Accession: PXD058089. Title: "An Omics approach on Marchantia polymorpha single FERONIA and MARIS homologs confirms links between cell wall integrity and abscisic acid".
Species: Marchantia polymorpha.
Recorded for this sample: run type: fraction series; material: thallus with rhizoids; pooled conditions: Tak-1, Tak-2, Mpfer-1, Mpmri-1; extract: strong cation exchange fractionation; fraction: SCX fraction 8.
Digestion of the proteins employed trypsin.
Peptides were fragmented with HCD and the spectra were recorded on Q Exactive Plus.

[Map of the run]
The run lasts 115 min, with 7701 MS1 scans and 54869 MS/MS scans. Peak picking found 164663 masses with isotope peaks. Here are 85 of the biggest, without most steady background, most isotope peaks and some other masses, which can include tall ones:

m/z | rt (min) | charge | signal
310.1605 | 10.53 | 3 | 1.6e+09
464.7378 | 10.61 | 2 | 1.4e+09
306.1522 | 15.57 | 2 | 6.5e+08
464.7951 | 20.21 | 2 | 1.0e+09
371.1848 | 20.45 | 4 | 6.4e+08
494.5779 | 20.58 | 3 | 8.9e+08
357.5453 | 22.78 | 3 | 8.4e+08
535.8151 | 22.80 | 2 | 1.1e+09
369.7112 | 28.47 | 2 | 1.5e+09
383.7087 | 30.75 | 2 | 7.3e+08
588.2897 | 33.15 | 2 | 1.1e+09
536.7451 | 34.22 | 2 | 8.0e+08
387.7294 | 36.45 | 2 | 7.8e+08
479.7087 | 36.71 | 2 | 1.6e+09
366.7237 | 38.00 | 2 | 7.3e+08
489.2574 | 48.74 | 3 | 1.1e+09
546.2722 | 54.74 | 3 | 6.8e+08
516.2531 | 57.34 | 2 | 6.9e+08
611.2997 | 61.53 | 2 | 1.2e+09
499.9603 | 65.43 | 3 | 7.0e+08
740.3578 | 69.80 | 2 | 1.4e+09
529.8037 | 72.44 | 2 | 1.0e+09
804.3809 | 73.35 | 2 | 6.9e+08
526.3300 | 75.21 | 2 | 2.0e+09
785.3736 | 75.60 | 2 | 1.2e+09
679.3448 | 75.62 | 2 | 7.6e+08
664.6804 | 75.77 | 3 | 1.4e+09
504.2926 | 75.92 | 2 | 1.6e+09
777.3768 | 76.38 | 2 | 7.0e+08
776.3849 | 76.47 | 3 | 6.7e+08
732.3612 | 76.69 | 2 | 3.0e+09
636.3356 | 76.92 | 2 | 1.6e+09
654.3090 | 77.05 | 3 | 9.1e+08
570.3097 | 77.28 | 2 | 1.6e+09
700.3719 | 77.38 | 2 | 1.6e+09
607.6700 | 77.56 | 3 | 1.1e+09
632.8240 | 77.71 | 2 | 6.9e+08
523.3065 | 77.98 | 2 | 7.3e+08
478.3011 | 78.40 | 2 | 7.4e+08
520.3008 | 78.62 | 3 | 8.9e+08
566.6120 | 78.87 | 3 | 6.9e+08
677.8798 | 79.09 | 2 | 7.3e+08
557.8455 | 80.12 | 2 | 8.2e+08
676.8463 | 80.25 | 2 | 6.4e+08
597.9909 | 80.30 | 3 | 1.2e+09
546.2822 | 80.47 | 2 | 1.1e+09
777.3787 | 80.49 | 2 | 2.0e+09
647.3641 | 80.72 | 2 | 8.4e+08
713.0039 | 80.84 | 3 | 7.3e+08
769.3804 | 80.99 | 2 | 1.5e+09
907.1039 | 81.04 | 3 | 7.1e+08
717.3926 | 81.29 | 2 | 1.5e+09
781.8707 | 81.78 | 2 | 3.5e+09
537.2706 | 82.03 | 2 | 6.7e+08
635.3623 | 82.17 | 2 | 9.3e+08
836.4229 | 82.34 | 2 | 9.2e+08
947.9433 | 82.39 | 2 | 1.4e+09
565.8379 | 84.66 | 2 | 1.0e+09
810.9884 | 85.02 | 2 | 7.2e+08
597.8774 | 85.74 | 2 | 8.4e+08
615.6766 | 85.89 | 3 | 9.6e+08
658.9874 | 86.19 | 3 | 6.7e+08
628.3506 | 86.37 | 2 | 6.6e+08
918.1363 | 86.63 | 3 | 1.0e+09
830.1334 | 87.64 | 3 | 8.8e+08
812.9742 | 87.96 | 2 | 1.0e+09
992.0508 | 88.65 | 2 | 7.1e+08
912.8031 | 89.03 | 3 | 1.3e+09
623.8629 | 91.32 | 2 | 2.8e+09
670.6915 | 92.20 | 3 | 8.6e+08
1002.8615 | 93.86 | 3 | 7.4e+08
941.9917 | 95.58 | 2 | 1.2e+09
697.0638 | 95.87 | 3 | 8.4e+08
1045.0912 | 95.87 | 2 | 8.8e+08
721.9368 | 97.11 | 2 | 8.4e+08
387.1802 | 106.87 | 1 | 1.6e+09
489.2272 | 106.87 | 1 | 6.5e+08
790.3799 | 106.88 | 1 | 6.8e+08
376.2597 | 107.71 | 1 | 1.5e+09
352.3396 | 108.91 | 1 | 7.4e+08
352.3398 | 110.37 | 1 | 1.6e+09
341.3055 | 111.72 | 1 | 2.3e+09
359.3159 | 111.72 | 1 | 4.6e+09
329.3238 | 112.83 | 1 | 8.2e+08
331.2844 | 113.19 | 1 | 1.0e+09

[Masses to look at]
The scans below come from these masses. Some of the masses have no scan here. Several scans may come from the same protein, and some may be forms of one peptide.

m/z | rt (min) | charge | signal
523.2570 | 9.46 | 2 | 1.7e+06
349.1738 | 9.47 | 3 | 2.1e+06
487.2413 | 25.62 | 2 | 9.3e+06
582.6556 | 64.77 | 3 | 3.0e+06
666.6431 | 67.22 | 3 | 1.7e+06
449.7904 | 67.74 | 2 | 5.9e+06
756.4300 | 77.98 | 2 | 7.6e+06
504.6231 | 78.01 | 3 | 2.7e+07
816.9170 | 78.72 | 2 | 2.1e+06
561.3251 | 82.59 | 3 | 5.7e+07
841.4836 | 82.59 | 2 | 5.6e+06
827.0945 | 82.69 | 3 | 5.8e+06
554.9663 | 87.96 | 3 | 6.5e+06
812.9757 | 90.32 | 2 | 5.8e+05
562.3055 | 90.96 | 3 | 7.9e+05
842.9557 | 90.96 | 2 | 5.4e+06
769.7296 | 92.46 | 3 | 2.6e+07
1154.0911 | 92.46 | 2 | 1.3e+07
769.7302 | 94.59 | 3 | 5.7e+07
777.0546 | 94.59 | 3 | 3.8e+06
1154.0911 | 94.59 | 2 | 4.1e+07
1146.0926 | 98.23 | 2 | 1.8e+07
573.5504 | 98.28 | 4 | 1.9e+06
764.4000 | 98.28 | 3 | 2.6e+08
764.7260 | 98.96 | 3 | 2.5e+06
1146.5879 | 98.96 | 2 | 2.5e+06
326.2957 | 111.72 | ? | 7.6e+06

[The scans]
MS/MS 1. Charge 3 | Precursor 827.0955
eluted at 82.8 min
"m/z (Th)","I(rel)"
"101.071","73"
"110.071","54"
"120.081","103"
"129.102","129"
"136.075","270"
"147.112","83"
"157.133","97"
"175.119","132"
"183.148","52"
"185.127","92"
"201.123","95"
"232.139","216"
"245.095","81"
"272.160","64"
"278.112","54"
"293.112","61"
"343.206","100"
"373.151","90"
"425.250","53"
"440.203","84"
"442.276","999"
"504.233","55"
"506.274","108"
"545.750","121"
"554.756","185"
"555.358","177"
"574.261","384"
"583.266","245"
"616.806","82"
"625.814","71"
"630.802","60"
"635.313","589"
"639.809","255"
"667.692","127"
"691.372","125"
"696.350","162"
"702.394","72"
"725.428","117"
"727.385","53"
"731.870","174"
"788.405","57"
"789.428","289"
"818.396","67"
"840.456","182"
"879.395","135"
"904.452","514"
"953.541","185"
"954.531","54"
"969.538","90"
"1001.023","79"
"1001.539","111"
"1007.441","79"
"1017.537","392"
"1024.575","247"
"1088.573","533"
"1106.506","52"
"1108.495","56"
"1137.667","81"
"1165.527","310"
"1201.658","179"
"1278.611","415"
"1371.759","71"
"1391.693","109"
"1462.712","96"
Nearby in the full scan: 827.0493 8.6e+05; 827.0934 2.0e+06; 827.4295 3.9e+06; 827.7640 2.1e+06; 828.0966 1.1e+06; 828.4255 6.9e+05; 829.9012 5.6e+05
Assignment: RSVYEPM[+15.9949]QTGLIAIDSM[+15.9949]IPIGR (0.99)
Fragment matches: 175.119 y1 +R | 232.139 y2 +G | 442.276 y4 +PI | 555.358 y5 +I | 702.394 y6 +M[+15.9949] | 789.428 y7 +S | 904.452 y8 +D | 1017.537 y9 +I | 1088.573 y10 +A | 1201.658 y11 +I | 1371.759 y13 +GL | 343.206 b3 +RSV | 506.274 b4 +Y | 635.313 b5 +E | 879.395 b7 +PM[+15.9949] | 440.203 b7++ | 504.233 b8++ +Q | 554.756 b9++ +T | 1165.527 b10 +G | 583.266 b10++ | 1278.611 b11 +L | 639.809 b11++ | 1391.693 b12 +I | 696.350 b12++ | 731.870 b13++ +A | 788.405 b14++ +I | 425.250 y4-NH3 | 725.428 y7-CH4SO | 840.456 y8-CH4SO | 953.541 y9-CH4SO | 1024.575 y10-CH4SO | 545.750 b9-H2O++ | 574.261 b10-H2O++ | 630.802 b11-H2O++ | 157.133 int IA-CO | 185.127 int IA | 245.095 int PM[+15.9949] | 272.160 int TGL | 293.112 int YE | 373.151 int PM[+15.9949]Q | 101.071 immonium Q | 136.075 immonium Y

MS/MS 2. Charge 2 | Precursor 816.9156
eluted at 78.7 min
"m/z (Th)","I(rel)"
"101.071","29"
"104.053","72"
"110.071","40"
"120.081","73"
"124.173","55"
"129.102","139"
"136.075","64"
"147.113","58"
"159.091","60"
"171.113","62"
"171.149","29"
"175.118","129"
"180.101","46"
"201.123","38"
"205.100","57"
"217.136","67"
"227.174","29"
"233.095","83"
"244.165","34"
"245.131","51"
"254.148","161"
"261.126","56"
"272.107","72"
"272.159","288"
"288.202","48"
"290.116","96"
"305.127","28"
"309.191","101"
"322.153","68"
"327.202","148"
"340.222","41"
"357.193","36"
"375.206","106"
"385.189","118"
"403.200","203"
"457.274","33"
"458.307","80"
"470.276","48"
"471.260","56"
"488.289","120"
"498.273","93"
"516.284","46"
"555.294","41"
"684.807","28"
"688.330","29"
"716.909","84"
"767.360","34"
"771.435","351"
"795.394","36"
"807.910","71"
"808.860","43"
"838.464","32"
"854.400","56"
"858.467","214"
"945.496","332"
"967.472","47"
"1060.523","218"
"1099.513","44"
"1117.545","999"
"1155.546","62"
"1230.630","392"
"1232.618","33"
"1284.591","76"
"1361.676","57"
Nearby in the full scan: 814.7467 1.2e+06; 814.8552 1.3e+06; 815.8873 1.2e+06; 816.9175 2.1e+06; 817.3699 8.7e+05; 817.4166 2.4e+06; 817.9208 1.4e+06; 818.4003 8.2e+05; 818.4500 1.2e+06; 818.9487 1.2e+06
Assignment: LGTMLGDSSPSEGLLR (0.99)
Fragment matches: 175.118 y1 +R | 288.202 y2 +L | 458.307 y4 +GL | 771.435 y7 +PSE | 858.467 y8 +S | 945.496 y9 +S | 1060.523 y10 +D | 1117.545 y11 +G | 1230.630 y12 +L | 1361.676 y13 +M | 171.113 b2 +LG | 272.159 b3 +T | 403.200 b4 +M | 516.284 b5 +L | 688.330 b7 +GD | 254.148 b3-H2O | 385.189 b4-H2O | 498.273 b5-H2O | 555.294 b6-H2O | 244.165 a3 | 375.206 a4 | 488.289 a5 | 807.910 parent-H2O++ | 205.100 int TM-CO | 217.136 int ML-CO | 227.174 int LL | 233.095 int TM | 245.131 int ML | 272.107 int GTM-H2O | 290.116 int GTM | 104.053 immonium M
Looks chimeric with: WYEGMLSSGYEGVR [z=2] - 767.360 y7 | 854.400 y8 | 1155.546 y11 | 1284.591 y12

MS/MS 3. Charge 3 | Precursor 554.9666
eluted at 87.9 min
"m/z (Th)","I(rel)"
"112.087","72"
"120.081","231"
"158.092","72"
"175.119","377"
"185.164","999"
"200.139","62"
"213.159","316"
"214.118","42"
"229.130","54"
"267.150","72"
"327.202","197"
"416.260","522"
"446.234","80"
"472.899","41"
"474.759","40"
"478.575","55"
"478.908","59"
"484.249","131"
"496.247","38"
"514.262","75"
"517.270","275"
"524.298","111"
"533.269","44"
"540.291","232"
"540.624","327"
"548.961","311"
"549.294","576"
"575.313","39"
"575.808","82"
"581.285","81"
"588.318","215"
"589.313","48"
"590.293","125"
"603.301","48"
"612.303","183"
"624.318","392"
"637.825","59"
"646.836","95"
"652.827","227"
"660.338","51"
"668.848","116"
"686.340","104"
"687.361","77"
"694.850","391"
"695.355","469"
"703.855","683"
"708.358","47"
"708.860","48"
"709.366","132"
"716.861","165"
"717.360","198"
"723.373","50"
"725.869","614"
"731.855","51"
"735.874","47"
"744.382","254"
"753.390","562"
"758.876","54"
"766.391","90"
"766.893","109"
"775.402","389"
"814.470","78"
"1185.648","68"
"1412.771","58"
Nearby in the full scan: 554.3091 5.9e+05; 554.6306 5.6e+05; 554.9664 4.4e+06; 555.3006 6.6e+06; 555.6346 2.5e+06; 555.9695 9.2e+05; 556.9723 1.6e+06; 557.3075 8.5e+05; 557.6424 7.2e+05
Assignment: IVNIGTVLQVGDGIAR with a calcium ion in place of two protons (+37.947 Da) (unlocalised) (0.40); other (0.60)
Fragment matches: 175.119 y1 +R | 416.260 y4 +GIA | 533.269 y10++ | 612.303 y12++ +GT | 668.848 y13++ +I | 446.234 y13+++ | 725.869 y14++ +N | 484.249 y14+++ | 775.402 y15++ +V | 517.270 y15+++ | 213.159 b2 +IV | 327.202 b3 +N | 158.092 y1-NH3 | 229.130 y2-NH3 | 603.301 y12-H2O++ | 660.338 y13-NH3++ | 716.861 y14-H2O++ | 717.360 y14-NH3++ | 766.391 y15-H2O++ | 766.893 y15-NH3++ | 185.164 a2 | 548.961 parent-H2O+++ | 549.294 parent-NH3+++ | 214.118 int VN | 112.087 immonium R-NH3

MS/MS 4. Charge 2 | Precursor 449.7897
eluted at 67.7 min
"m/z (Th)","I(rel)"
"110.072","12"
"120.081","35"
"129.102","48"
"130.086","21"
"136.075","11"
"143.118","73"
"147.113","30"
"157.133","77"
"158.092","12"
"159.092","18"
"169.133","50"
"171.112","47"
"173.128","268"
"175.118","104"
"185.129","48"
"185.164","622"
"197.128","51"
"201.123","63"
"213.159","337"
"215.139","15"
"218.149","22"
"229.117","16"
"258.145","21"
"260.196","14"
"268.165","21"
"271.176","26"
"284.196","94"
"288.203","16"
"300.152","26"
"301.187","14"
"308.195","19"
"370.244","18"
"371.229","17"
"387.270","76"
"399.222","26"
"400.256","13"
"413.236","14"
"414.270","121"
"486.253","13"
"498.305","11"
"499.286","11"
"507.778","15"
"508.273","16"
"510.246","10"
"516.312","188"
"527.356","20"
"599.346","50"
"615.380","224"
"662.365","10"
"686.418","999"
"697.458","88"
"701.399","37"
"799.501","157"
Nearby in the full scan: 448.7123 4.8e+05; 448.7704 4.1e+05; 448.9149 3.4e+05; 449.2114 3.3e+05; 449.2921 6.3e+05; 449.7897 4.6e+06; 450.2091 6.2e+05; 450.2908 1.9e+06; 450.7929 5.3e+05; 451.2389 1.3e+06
Assignment: VLAVEVLR (0.99)
Fragment matches: 175.118 y1 +R | 288.203 y2 +L | 387.270 y3 +V | 516.312 y4 +E | 615.380 y5 +V | 308.195 y5++ | 686.418 y6 +A | 799.501 y7 +L | 400.256 y7++ | 213.159 b2 +VL | 284.196 b3 +A | 158.092 y1-NH3 | 271.176 y2-NH3 | 370.244 y3-NH3 | 498.305 y4-H2O | 499.286 y4-NH3 | 185.164 a2 | 143.118 int AV-CO | 157.133 int LA-CO | 171.112 int AV | 185.129 int LA | 201.123 int VE-CO | 229.117 int VE | 399.222 int AVEV | 413.236 int LAVE

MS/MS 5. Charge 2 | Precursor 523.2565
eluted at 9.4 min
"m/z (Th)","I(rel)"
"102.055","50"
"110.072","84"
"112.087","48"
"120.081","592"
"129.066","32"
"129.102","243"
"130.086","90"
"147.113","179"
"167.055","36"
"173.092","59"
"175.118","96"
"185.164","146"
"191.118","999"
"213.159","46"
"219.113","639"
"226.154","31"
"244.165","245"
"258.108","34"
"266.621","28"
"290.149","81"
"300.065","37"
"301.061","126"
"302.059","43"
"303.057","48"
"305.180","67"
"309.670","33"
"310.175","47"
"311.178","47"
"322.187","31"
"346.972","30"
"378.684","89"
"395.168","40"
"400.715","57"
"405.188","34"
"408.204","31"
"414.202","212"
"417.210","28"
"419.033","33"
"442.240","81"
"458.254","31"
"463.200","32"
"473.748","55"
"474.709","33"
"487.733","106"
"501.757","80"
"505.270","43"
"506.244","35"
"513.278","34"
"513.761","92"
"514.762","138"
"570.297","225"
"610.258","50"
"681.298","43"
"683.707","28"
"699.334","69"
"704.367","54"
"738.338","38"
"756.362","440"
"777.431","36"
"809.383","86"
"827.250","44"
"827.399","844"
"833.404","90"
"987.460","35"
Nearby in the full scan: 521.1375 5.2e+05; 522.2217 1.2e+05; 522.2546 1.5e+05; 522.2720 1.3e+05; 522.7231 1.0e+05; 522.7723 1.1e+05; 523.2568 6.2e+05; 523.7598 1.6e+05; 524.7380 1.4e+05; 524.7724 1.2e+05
Assignment: AFAGEGAHSAK (0.99)
Fragment matches: 147.113 y1 +K | 305.180 y3 +SA | 442.240 y4 +H | 513.278 y5 +A | 570.297 y6 +G | 699.334 y7 +E | 756.362 y8 +G | 378.684 y8++ | 827.399 y9 +A | 414.202 y9++ | 487.733 y10++ +F | 219.113 b2 +AF | 290.149 b3 +A | 129.102 y1-H2O | 130.086 y1-NH3 | 809.383 y9-H2O | 191.118 a2 | 129.066 int AG | 258.108 int AGE | 395.168 int EGAH | 102.055 immonium E | 110.072 immonium H | 120.081 immonium F

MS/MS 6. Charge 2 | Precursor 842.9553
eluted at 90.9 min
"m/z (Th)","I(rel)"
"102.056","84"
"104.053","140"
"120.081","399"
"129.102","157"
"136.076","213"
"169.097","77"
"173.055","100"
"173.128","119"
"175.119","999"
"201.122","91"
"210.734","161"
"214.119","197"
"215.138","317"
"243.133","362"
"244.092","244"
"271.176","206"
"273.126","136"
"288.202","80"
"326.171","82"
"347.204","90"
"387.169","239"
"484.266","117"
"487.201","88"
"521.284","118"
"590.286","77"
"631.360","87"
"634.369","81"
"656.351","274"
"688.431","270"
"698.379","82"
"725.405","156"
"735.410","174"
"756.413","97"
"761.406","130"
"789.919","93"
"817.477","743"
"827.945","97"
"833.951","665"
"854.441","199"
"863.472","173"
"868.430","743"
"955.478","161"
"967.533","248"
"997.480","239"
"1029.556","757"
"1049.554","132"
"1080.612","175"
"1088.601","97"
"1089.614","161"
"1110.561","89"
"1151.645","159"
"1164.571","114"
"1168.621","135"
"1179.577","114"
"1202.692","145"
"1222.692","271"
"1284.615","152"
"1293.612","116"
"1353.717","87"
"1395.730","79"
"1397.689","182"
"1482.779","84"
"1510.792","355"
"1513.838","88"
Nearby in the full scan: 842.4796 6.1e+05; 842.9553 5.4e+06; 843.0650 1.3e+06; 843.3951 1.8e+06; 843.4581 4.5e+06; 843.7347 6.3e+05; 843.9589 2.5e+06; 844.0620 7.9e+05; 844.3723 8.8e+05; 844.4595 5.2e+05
Assignment: [+42.0106]-MVNIRPDEISSIIR (0.99)
Fragment matches: 175.119 y1 +R | 288.202 y2 +I | 688.431 y6 | 817.477 y7 +E | 1029.556 y9 +PD | 273.126 b2 +[+42.0106]-MV | 387.169 b3 +N | 656.351 b5 +IR | 868.430 b7 +PD | 997.480 b8 +E | 1110.561 b9 +I | 1284.615 b11 +SS | 1397.689 b12 +I | 1510.792 b13 +I | 271.176 y2-NH3 | 1168.621 y10-NH3 | 698.379 y12-NH3++ | 1179.577 b10-H2O | 590.286 b10-H2O++ | 833.951 parent-H2O++ | 173.128 int IS-CO | 201.122 int IS | 214.119 int VN | 215.138 int EI-CO | 243.133 int EI | 102.056 immonium E | 104.053 immonium M

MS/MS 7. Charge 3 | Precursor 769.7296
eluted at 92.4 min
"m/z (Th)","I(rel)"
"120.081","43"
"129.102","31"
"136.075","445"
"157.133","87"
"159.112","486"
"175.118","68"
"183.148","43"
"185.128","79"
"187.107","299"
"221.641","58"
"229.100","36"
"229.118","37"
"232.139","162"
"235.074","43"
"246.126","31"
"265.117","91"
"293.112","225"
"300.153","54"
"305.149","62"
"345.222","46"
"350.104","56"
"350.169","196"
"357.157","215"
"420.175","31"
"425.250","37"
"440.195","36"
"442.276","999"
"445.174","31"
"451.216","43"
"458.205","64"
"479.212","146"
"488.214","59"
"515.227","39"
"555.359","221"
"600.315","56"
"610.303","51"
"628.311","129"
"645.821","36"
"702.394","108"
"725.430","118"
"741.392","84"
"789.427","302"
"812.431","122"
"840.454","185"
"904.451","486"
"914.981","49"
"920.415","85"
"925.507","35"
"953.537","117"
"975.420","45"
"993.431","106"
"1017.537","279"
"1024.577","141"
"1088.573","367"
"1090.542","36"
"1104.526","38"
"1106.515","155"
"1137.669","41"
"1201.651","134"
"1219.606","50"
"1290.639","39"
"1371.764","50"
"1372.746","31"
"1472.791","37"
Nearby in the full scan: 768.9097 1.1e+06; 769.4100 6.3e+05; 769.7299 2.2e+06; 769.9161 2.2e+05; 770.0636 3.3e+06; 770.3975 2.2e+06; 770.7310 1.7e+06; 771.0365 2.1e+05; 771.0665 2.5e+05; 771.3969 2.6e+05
Against scan 1, the neutral mass is about 172.10 Da lighter. Shared peaks include scan 1's y5, y6, y7, y8, y9, y10, y11 and y13. Moved by the same mass: that scan's b10 to 993.431 (b9 here), b11 to 1106.515 (b10 here), b12 to 1219.606 (b11 here).
Assignment: SVYEPMQTGLIAIDSM[+15.9949]IPIGR (0.99)
Fragment matches: 175.118 y1 +R | 232.139 y2 +G | 345.222 y3 +I | 442.276 y4 +P | 221.641 y4++ | 555.359 y5 +I | 702.394 y6 +M[+15.9949] | 789.427 y7 +S | 904.451 y8 +D | 1017.537 y9 +I | 1088.573 y10 +A | 1201.651 y11 +I | 1371.764 y13 +GL | 914.981 y17++ | 187.107 b2 +SV | 350.169 b3 +Y | 479.212 b4 +E | 993.431 b9 | 1106.515 b10 +L | 1219.606 b11 +I | 1290.639 b12 +A | 425.250 y4-NH3 | 725.430 y7-CH4SO | 840.454 y8-CH4SO | 953.537 y9-CH4SO | 1024.577 y10-CH4SO | 975.420 b9-H2O | 159.112 a2 | 451.216 a4 | 157.133 int IA-CO | 185.128 int IA | 229.100 int PM | 229.118 int ID | 235.074 int SM[+15.9949] | 265.117 int YE-CO | 293.112 int YE | 300.153 int AID | 357.157 int PMQ | 458.205 int PMQT | 515.227 int PMQTG | 628.311 int PMQTGL | 136.075 immonium Y

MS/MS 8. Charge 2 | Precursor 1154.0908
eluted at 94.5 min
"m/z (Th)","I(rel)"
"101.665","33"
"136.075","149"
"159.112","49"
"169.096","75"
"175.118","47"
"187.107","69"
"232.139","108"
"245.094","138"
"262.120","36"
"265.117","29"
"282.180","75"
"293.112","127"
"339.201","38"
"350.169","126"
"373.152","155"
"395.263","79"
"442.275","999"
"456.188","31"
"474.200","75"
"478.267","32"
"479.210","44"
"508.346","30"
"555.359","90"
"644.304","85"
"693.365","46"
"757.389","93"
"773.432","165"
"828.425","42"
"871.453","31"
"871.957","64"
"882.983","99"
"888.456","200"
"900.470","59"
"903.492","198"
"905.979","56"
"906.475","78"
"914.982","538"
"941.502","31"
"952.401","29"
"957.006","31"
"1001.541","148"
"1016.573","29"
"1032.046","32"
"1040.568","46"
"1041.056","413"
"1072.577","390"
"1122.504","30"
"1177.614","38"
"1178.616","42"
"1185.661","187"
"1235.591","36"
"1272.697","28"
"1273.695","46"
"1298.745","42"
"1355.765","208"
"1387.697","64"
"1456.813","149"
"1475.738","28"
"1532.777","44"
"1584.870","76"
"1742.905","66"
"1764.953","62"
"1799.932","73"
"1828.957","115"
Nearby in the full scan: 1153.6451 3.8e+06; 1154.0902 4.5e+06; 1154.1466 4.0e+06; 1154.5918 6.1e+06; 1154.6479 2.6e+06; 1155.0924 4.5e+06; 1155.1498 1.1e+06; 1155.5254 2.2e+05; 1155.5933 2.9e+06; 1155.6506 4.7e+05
The same neutral mass as scan 7, at another charge, but 2 min later. A modification may sit on another residue here, which would move the fragments between the two sites. The peaks in common include that scan's b2, b3, b4, y1, y2, y4, y5 and y17++.
Assignment: SVYEPM[+15.9949]QTGLIAIDSMIPIGR (0.99)
Fragment matches: 175.118 y1 +R | 232.139 y2 +G | 442.275 y4 +PI | 555.359 y5 +I | 773.432 y7 +SM | 888.456 y8 +D | 1001.541 y9 +I | 1072.577 y10 +A | 1185.661 y11 +I | 1298.745 y12 +L | 1355.765 y13 +G | 1456.813 y14 +T | 1584.870 y15 +Q | 1828.957 y17 +PM[+15.9949] | 914.982 y17++ | 187.107 b2 +SV | 350.169 b3 +Y | 479.210 b4 +E | 952.401 b8 | 1122.504 b10 +GL | 1235.591 b11 +I | 1764.953 y17-CH4SO | 882.983 y17-CH4SO++ | 905.979 y17-H2O++ | 906.475 y17-NH3++ | 169.096 b2-H2O | 159.112 a2 | 245.094 int PM[+15.9949] | 265.117 int YE-CO | 293.112 int YE | 373.152 int PM[+15.9949]Q | 474.200 int PM[+15.9949]QT | 644.304 int PM[+15.9949]QTGL | 136.075 immonium Y
Looks chimeric with: LLPALGPLGSDGQALPLSQSMLK [z=2] - 395.263 b4 | 478.267 y4 | 508.346 b5 | 903.492 y8 | 1016.573 y9 | 1272.697 y12

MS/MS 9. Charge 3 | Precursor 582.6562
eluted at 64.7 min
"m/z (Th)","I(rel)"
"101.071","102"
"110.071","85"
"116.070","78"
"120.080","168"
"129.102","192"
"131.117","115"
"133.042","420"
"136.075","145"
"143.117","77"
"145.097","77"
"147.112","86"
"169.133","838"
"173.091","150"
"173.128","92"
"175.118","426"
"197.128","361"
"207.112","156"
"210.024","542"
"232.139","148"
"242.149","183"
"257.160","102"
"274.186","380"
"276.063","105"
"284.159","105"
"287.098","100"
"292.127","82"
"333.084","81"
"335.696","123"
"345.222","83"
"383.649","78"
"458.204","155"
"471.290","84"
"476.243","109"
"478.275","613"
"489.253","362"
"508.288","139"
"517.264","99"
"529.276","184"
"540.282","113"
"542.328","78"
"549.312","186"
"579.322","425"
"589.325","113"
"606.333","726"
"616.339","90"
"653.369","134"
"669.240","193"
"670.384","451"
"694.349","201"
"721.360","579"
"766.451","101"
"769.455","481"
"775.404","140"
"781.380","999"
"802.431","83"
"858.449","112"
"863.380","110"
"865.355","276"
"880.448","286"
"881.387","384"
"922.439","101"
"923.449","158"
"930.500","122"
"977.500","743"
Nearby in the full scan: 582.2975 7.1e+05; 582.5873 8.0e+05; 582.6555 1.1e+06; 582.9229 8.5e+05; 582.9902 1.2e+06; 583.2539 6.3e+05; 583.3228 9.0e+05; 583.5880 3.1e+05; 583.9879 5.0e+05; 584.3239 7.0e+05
Assignment: ATGKIAQVPVSDAYLGR (0.99)
Fragment matches: 175.118 y1 +R | 232.139 y2 +G | 345.222 y3 +L | 508.288 y4 +Y | 579.322 y5 +A | 694.349 y6 +D | 781.380 y7 +S | 880.448 y8 +V | 977.500 y9 +P | 489.253 y9++ | 173.091 b2 +AT | 471.290 b5 +GKI | 542.328 b6 +A | 670.384 b7 +Q | 335.696 b7++ | 769.455 b8 +V | 145.097 a2 | 284.159 int PVS | 101.071 immonium Q | 136.075 immonium Y

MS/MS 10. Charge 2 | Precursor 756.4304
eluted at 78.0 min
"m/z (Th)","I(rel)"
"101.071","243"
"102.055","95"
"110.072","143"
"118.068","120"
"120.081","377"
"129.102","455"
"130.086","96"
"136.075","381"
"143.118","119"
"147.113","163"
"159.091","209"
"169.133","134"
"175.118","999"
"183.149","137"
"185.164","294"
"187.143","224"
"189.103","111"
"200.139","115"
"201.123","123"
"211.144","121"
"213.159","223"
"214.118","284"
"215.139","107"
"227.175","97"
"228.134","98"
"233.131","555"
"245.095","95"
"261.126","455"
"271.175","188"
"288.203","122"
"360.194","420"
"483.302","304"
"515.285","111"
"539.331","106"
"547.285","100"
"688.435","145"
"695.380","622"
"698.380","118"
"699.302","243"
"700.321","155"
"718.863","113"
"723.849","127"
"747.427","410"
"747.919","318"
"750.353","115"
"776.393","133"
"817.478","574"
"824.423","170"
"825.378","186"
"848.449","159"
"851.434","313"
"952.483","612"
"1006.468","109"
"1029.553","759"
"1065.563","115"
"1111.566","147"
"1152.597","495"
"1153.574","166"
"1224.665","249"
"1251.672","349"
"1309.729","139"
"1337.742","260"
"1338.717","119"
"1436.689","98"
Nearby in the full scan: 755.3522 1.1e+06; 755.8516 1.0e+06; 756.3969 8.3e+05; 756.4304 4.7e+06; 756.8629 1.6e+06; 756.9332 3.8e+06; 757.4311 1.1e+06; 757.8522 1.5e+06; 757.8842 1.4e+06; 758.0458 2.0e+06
Relative to scan 6, the neutral mass is about 173.05 Da lighter. The peaks in common include that scan's y1, y2, y6, y7 and y9. Shifted by that mass: scan 6's b3 to 214.118 (b2 here), b5 to 483.302 (b4 here), b7 to 695.380 (b6 here), b8 to 824.423 (b7 here), b11 to 1111.566 (b10 here).
Assignment: VNIRPDEISSIIR (0.99)
Fragment matches: 175.118 y1 +R | 288.203 y2 +I | 688.435 y6 | 817.478 y7 +E | 1029.553 y9 +PD | 515.285 y9++ | 214.118 b2 +VN | 483.302 b4 +IR | 695.380 b6 +PD | 824.423 b7 +E | 1111.566 b10 +ISS | 1224.665 b11 +I | 1337.742 b12 +I | 271.175 y2-NH3 | 698.380 y12-NH3++ | 547.285 b10-H2O++ | 747.427 parent-H2O++ | 747.919 parent-NH3++ | 102.055 immonium E
Looks chimeric with: M[+15.9949]IVSITGATGFVGSR [z=2] - 261.126 b2 | 360.194 b3 | 851.434 y9 | 952.483 y10 | 1065.563 y11 | 1152.597 y12 | 1251.672 y13

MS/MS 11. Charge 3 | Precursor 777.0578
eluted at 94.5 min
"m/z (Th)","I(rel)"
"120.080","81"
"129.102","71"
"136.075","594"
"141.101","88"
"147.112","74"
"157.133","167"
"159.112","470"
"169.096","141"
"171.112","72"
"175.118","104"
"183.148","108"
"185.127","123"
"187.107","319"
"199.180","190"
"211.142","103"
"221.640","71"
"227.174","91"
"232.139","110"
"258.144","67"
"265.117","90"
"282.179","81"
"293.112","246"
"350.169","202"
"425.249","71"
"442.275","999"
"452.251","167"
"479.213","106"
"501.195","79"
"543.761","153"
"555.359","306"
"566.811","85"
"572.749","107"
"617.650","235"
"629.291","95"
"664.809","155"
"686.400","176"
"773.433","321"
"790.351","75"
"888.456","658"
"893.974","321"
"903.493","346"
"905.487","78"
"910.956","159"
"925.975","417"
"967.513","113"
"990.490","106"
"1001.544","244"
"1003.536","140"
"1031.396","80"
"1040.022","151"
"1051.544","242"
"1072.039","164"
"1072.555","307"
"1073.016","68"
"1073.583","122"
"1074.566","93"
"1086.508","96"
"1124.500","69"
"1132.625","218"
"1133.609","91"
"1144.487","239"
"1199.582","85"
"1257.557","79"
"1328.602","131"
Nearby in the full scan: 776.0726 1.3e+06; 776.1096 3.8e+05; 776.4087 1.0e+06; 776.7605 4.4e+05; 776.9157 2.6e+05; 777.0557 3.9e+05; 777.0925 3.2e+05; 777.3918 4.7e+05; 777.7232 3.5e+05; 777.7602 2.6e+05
Against scan 8, the neutral mass is about 21.98 Da heavier. Shared peaks include scan 8's b3, y1, y2, y4, y5, y7, y8 and y9. Moved by the same mass: scan 8's b4 to 501.195, b10 to 1144.487, b11 to 1257.557.
Assignment: SVYEPM[+15.9949]QTGLIAIDSMIPIGR + a sodium ion in place of a proton (+21.982 Da) (site open) (0.85); other (0.15)
Fragment matches: 175.118 y1 +R | 232.139 y2 +G | 442.275 y4 +PI | 221.640 y4++ | 555.359 y5 +I | 686.400 y6 +M | 773.433 y7 +S | 888.456 y8 +D | 1001.544 y9 +I | 990.490 y18++ | 1072.039 y19++ +Y | 187.107 b2 +SV | 350.169 b3 +Y | 501.195 b4 +E[+21.9819] | 1031.396 b9 | 1144.487 b10 +L | 1257.557 b11 +I | 1328.602 b12 +A | 425.249 y4-NH3 | 1040.022 y19-CH4SO++ | 169.096 b2-H2O | 159.112 a2 | 157.133 int IA-CO | 171.112 int GL | 183.148 int IP-CO | 185.127 int IA | 199.180 int LI-CO | 211.142 int IP | 227.174 int LI | 136.075 immonium Y

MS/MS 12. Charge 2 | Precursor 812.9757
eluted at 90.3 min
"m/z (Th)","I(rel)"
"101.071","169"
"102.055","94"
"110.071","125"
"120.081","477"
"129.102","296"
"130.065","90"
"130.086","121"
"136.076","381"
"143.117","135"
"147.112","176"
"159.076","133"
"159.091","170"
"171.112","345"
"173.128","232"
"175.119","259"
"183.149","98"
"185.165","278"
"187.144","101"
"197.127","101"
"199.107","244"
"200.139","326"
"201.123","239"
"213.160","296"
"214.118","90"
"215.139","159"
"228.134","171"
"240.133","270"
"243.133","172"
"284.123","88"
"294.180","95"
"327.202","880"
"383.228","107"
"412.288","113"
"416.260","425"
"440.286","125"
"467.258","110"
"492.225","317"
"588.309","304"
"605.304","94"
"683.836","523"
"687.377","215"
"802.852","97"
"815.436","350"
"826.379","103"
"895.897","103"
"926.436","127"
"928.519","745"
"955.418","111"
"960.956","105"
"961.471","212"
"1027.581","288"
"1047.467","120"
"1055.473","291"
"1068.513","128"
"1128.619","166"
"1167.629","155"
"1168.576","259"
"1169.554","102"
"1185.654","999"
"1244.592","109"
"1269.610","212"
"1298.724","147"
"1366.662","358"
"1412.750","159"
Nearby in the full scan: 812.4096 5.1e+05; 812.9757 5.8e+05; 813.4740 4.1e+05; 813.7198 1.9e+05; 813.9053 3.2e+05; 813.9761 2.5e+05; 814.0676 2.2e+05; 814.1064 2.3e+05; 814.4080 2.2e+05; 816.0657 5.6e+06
Assignment: IVNIGTVLQVGDGIAR (0.99)
Fragment matches: 175.119 y1 +R | 416.260 y4 +GIA | 588.309 y6 +GD | 687.377 y7 +V | 815.436 y8 +Q | 928.519 y9 +L | 1027.581 y10 +V | 1185.654 y12 +GT | 213.160 b2 +IV | 327.202 b3 +N | 440.286 b4 +I | 185.165 a2 | 412.288 a4 | 101.071 immonium Q

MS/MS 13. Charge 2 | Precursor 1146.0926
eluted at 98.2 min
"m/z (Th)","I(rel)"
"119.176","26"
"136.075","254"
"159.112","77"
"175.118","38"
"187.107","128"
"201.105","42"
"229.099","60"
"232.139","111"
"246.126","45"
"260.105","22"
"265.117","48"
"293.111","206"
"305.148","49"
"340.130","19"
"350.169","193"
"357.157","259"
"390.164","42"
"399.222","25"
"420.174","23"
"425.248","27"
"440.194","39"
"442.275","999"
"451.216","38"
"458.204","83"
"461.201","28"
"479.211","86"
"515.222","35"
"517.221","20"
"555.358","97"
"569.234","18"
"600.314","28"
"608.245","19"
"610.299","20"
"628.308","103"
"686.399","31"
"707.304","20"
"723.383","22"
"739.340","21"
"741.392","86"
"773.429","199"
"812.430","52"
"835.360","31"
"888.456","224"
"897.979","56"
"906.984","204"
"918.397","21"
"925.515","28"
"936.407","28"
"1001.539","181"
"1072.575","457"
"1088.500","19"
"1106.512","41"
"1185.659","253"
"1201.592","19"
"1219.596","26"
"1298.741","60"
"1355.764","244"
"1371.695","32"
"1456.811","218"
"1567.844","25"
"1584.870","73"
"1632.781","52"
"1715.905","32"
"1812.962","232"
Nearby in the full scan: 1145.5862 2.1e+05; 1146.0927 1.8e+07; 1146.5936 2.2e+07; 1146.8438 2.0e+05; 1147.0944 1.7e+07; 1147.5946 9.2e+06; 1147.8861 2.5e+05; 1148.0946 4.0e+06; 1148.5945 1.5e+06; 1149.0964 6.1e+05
Relative to scan 7, this peptide measures about 16.00 Da lighter. The peaks in common include that scan's b3, b4, b10, b11, y1, y2, y4 and y5. Moved by the same mass: scan 7's y6 to 686.399, y7 to 773.429, y8 to 888.456, y9 to 1001.539, y10 to 1072.575.
Assignment: SVYEPMQTGLIAIDSMIPIGR (0.99)
Fragment matches: 175.118 y1 +R | 232.139 y2 +G | 442.275 y4 +PI | 555.358 y5 +I | 686.399 y6 +M | 773.429 y7 +S | 888.456 y8 +D | 1001.539 y9 +I | 1072.575 y10 +A | 1185.659 y11 +I | 1298.741 y12 +L | 1355.764 y13 +G | 1456.811 y14 +T | 1584.870 y15 +Q | 1715.905 y16 +M | 1812.962 y17 +P | 906.984 y17++ | 187.107 b2 +SV | 350.169 b3 +Y | 479.211 b4 +E | 707.304 b6 +PM | 835.360 b7 +Q | 936.407 b8 +T | 1106.512 b10 +GL | 1219.596 b11 +I | 425.248 y4-NH3 | 1567.844 y15-NH3 | 897.979 y17-H2O++ | 461.201 b4-H2O | 918.397 b8-H2O | 1088.500 b10-H2O | 1201.592 b11-H2O | 159.112 a2 | 451.216 a4 | 201.105 int PM-CO | 229.099 int PM | 260.105 int MQ | 265.117 int YE-CO | 293.111 int YE | 357.157 int PMQ | 390.164 int YEP | 458.204 int PMQT | 515.222 int PMQTG | 628.308 int PMQTGL | 136.075 immonium Y

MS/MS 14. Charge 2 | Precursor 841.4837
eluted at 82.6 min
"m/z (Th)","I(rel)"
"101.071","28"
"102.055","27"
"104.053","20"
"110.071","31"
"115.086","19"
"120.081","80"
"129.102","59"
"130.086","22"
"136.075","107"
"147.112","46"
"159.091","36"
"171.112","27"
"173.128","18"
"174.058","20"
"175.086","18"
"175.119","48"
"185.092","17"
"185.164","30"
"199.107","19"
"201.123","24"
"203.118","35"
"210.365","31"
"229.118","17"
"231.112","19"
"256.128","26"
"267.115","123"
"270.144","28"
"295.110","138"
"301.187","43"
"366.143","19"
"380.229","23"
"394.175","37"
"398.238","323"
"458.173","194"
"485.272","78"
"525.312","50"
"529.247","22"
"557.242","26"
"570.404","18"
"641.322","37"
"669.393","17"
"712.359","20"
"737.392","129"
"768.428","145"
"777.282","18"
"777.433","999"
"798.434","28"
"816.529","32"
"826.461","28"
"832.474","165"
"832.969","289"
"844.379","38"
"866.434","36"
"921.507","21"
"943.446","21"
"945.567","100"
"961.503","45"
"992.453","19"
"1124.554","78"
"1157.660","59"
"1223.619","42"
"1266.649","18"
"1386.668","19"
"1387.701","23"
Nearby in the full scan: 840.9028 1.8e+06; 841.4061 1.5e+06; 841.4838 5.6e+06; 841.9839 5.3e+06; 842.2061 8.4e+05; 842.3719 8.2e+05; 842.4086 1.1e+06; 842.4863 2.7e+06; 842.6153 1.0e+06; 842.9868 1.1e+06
Assignment: [+42.0106]-VNIRPDEISSIIRK (0.90)
Fragment matches: 147.112 y1 +K | 816.529 y7 | 945.567 y8 +E | 256.128 b2 +[+42.0106]-VN | 525.312 b4 +IR | 737.392 b6 +PD | 866.434 b7 +E | 768.428 b13++ | 129.102 y1-H2O | 130.086 y1-NH3 | 961.503 b8-H2O | 832.474 parent-H2O++ | 832.969 parent-NH3++ | 102.055 immonium E

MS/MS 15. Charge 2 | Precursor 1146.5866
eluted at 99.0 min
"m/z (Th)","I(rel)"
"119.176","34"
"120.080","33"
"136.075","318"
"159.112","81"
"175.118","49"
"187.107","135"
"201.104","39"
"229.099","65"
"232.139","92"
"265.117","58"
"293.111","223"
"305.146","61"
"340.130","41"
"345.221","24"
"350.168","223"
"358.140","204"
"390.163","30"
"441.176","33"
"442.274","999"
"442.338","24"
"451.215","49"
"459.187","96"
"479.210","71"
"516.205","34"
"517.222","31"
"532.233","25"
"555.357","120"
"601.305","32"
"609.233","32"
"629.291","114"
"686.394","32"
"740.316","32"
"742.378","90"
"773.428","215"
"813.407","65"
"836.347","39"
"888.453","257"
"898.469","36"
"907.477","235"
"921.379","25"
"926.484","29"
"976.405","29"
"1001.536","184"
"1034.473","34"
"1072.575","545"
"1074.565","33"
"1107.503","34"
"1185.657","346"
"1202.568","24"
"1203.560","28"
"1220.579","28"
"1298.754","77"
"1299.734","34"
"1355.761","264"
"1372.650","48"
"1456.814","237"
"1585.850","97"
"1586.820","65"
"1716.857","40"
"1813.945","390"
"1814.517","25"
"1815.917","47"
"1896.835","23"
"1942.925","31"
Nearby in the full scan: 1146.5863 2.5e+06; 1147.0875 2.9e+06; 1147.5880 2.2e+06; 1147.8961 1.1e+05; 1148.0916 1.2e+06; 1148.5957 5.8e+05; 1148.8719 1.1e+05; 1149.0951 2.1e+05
Against scan 13, this peptide measures about 0.99 Da heavier. Shared peaks include scan 13's y6, y7, y8, y9, y10, y11, y13 and y14. Moved by the same mass: scan 13's b7 to 836.347, b10 to 1107.503, b11 to 1220.579, y15 to 1585.850, y17 to 1813.945.
Assignment: SVYEPMQ[+0.9840]TGLIAIDSMIPIGR (0.99)
Fragment matches: 175.118 y1 +R | 232.139 y2 +G | 345.221 y3 +I | 442.274 y4 +P | 555.357 y5 +I | 686.394 y6 +M | 773.428 y7 +S | 888.453 y8 +D | 1001.536 y9 +I | 1072.575 y10 +A | 1185.657 y11 +I | 1355.761 y13 +GL | 1456.814 y14 +T | 1585.850 y15 +Q[+0.9840] | 1813.945 y17 +PM | 907.477 y17++ | 187.107 b2 +SV | 350.168 b3 +Y | 479.210 b4 +E | 836.347 b7 +PMQ[+0.9840] | 1107.503 b10 +TGL | 1220.579 b11 +I | 898.469 y17-H2O++ | 976.405 b9-H2O | 1202.568 b11-H2O | 1203.560 b11-NH3 | 159.112 a2 | 451.215 a4 | 201.104 int PM-CO | 229.099 int PM | 265.117 int YE-CO | 293.111 int YE | 340.130 int EPM-H2O | 358.140 int EPM | 390.163 int YEP | 459.187 int PMQ[+0.9840]T | 516.205 int PMQ[+0.9840]TG | 629.291 int PMQ[+0.9840]TGL | 136.075 immonium Y

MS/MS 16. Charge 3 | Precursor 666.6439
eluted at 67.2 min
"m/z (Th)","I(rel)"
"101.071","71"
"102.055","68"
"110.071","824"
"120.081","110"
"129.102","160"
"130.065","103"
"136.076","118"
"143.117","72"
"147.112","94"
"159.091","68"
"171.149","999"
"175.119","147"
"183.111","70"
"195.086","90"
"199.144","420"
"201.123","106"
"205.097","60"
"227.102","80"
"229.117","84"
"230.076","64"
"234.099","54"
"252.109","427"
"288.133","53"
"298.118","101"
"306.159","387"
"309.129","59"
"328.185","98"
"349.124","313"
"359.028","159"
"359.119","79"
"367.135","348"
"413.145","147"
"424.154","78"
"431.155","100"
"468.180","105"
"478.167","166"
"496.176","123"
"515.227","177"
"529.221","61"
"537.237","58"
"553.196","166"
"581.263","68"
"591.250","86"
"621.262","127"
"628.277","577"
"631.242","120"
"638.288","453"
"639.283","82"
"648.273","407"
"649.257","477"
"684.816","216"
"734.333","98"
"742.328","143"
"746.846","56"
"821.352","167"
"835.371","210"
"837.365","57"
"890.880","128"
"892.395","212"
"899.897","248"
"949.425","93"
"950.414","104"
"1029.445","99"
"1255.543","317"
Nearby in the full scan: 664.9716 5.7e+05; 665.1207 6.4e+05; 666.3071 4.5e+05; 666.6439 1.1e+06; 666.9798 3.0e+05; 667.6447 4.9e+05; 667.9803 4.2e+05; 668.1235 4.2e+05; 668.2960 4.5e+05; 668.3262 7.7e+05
Assignment: VVEWDLPEHASGQQDMR picked at isotope +1 (0.99)
Fragment matches: 175.119 y1 +R | 306.159 y2 +M | 734.333 y6 | 821.352 y7 +S | 892.395 y8 +A | 1029.445 y9 +H | 515.227 y9++ | 1255.543 y11 +PE | 628.277 y11++ | 684.816 y12++ +L | 742.328 y13++ +D | 835.371 y14++ +W | 899.897 y15++ +E | 949.425 y16++ +V | 199.144 b2 +VV | 328.185 b3 +E | 890.880 y15-H2O++ | 171.149 a2 | 201.123 int VE-CO | 227.102 int PE | 229.117 int VE | 413.145 int EWD-H2O | 431.155 int EWD | 101.071 immonium Q | 102.055 immonium E | 110.071 immonium H | 159.091 immonium W

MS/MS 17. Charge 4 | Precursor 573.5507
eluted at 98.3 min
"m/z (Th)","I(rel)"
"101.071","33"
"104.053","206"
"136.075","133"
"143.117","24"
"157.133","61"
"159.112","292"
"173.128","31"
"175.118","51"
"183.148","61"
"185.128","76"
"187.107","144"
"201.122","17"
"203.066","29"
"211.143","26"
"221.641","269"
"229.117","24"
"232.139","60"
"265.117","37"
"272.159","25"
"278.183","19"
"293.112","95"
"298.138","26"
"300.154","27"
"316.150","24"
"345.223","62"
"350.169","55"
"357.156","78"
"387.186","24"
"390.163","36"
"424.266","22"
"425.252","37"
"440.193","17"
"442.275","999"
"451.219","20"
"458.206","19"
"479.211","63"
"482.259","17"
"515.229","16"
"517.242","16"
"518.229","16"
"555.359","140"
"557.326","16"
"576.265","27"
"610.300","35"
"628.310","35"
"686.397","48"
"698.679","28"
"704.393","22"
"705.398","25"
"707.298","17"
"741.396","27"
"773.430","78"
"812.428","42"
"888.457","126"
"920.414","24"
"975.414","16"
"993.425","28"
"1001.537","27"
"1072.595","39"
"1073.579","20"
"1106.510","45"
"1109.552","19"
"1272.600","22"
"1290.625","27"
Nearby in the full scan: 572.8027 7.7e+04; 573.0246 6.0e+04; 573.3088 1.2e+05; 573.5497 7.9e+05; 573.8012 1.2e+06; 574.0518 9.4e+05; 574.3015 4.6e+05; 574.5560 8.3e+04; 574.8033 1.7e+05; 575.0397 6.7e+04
The same neutral mass as scan 13, at another charge and at about the same time. The peaks in common include scan 13's y1, y2, y4, y5, y6, y7, y8 and y9.
Assignment: SVYEPMQTGLIAIDSMIPIGR (0.99)
Fragment matches: 175.118 y1 +R | 232.139 y2 +G | 345.223 y3 +I | 442.275 y4 +P | 221.641 y4++ | 555.359 y5 +I | 278.183 y5++ | 686.397 y6 +M | 773.430 y7 +S | 888.457 y8 +D | 1001.537 y9 +I | 187.107 b2 +SV | 350.169 b3 +Y | 479.211 b4 +E | 576.265 b5 +P | 707.298 b6 +M | 993.425 b9 +QTG | 1106.510 b10 +L | 1290.625 b12 +IA | 424.266 y4-H2O | 425.252 y4-NH3 | 975.414 b9-H2O | 159.112 a2 | 451.219 a4 | 157.133 int IA-CO | 183.148 int IP-CO | 185.128 int IA | 201.122 int ID-CO | 203.066 int DS | 211.143 int IP | 229.117 int ID | 265.117 int YE-CO | 272.159 int TGL | 293.112 int YE | 298.138 int IDS-H2O | 300.154 int AID | 316.150 int IDS | 357.156 int PMQ | 387.186 int AIDS | 390.163 int YEP | 458.206 int PMQT | 515.229 int PMQTG | 628.310 int PMQTGL | 101.071 immonium Q | 104.053 immonium M | 136.075 immonium Y

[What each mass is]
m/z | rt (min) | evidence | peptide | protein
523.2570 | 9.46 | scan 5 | AFAGEGAHSAK | J domain-containing protein (A0A176VRN1)
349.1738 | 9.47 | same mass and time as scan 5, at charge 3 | AFAGEGAHSAK | J domain-containing protein (A0A176VRN1)
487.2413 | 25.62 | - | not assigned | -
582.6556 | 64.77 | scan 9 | ATGKIAQVPVSDAYLGR | a variant or close relative of atpA
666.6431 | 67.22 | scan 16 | VVEWDLPEHASGQQDMR picked at isotope +1 | J domain-containing protein (A0A176VRN1)
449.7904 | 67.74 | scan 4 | VLAVEVLR | J domain-containing protein (A0A176VRN1)
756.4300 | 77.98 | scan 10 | VNIRPDEISSIIR | atpA
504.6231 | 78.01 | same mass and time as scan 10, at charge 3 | VNIRPDEISSIIR | atpA
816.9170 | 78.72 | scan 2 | LGTMLGDSSPSEGLLR | J domain-containing protein (A0A176VRN1)
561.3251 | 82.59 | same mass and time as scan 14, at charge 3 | [+42.0106]-VNIRPDEISSIIRK | atpA
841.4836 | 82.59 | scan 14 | [+42.0106]-VNIRPDEISSIIRK | atpA
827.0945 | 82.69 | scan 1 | RSVYEPM[+15.9949]QTGLIAIDSM[+15.9949]IPIGR | atpA
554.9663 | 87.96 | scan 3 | IVNIGTVLQVGDGIAR + a calcium ion in place of two protons (+37.947 Da) (site open) (only a guess) | atpA, if the peptide is right
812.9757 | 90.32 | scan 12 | IVNIGTVLQVGDGIAR | atpA
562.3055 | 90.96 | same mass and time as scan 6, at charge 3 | [+42.0106]-MVNIRPDEISSIIR | atpA
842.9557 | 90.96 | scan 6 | [+42.0106]-MVNIRPDEISSIIR | atpA
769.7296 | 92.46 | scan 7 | SVYEPMQTGLIAIDSM[+15.9949]IPIGR | atpA
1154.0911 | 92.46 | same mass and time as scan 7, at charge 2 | SVYEPMQTGLIAIDSM[+15.9949]IPIGR | atpA
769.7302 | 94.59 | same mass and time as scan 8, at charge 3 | SVYEPM[+15.9949]QTGLIAIDSMIPIGR | atpA
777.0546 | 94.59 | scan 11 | SVYEPM[+15.9949]QTGLIAIDSMIPIGR with a sodium ion in place of a proton (+21.982 Da) (unlocalised) | atpA
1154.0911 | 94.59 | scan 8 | SVYEPM[+15.9949]QTGLIAIDSMIPIGR | atpA
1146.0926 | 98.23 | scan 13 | SVYEPMQTGLIAIDSMIPIGR | atpA
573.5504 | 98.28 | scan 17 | SVYEPMQTGLIAIDSMIPIGR | atpA
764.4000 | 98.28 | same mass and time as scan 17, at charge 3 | SVYEPMQTGLIAIDSMIPIGR | atpA
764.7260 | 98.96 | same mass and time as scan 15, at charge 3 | SVYEPMQ[+0.9840]TGLIAIDSMIPIGR | atpA
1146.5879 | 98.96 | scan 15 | SVYEPMQ[+0.9840]TGLIAIDSMIPIGR | atpA
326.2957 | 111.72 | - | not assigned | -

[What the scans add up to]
- Scans 1, 6, 7, 8, 9, 10, 11, 12, 13, 14, 15 and 17: 7 peptides of ATP synthase subunit alpha, chloroplastic (atpA, P06283) or of its close relatives. Scan 3 may belong here too.
- Scans 2, 4, 5 and 16: 4 peptides of J domain-containing protein (AXG93_285s1490, A0A176VRN1). These scans cover residues 1937-1952, 2324-2340 and 2578-2596 of its 2677 residues.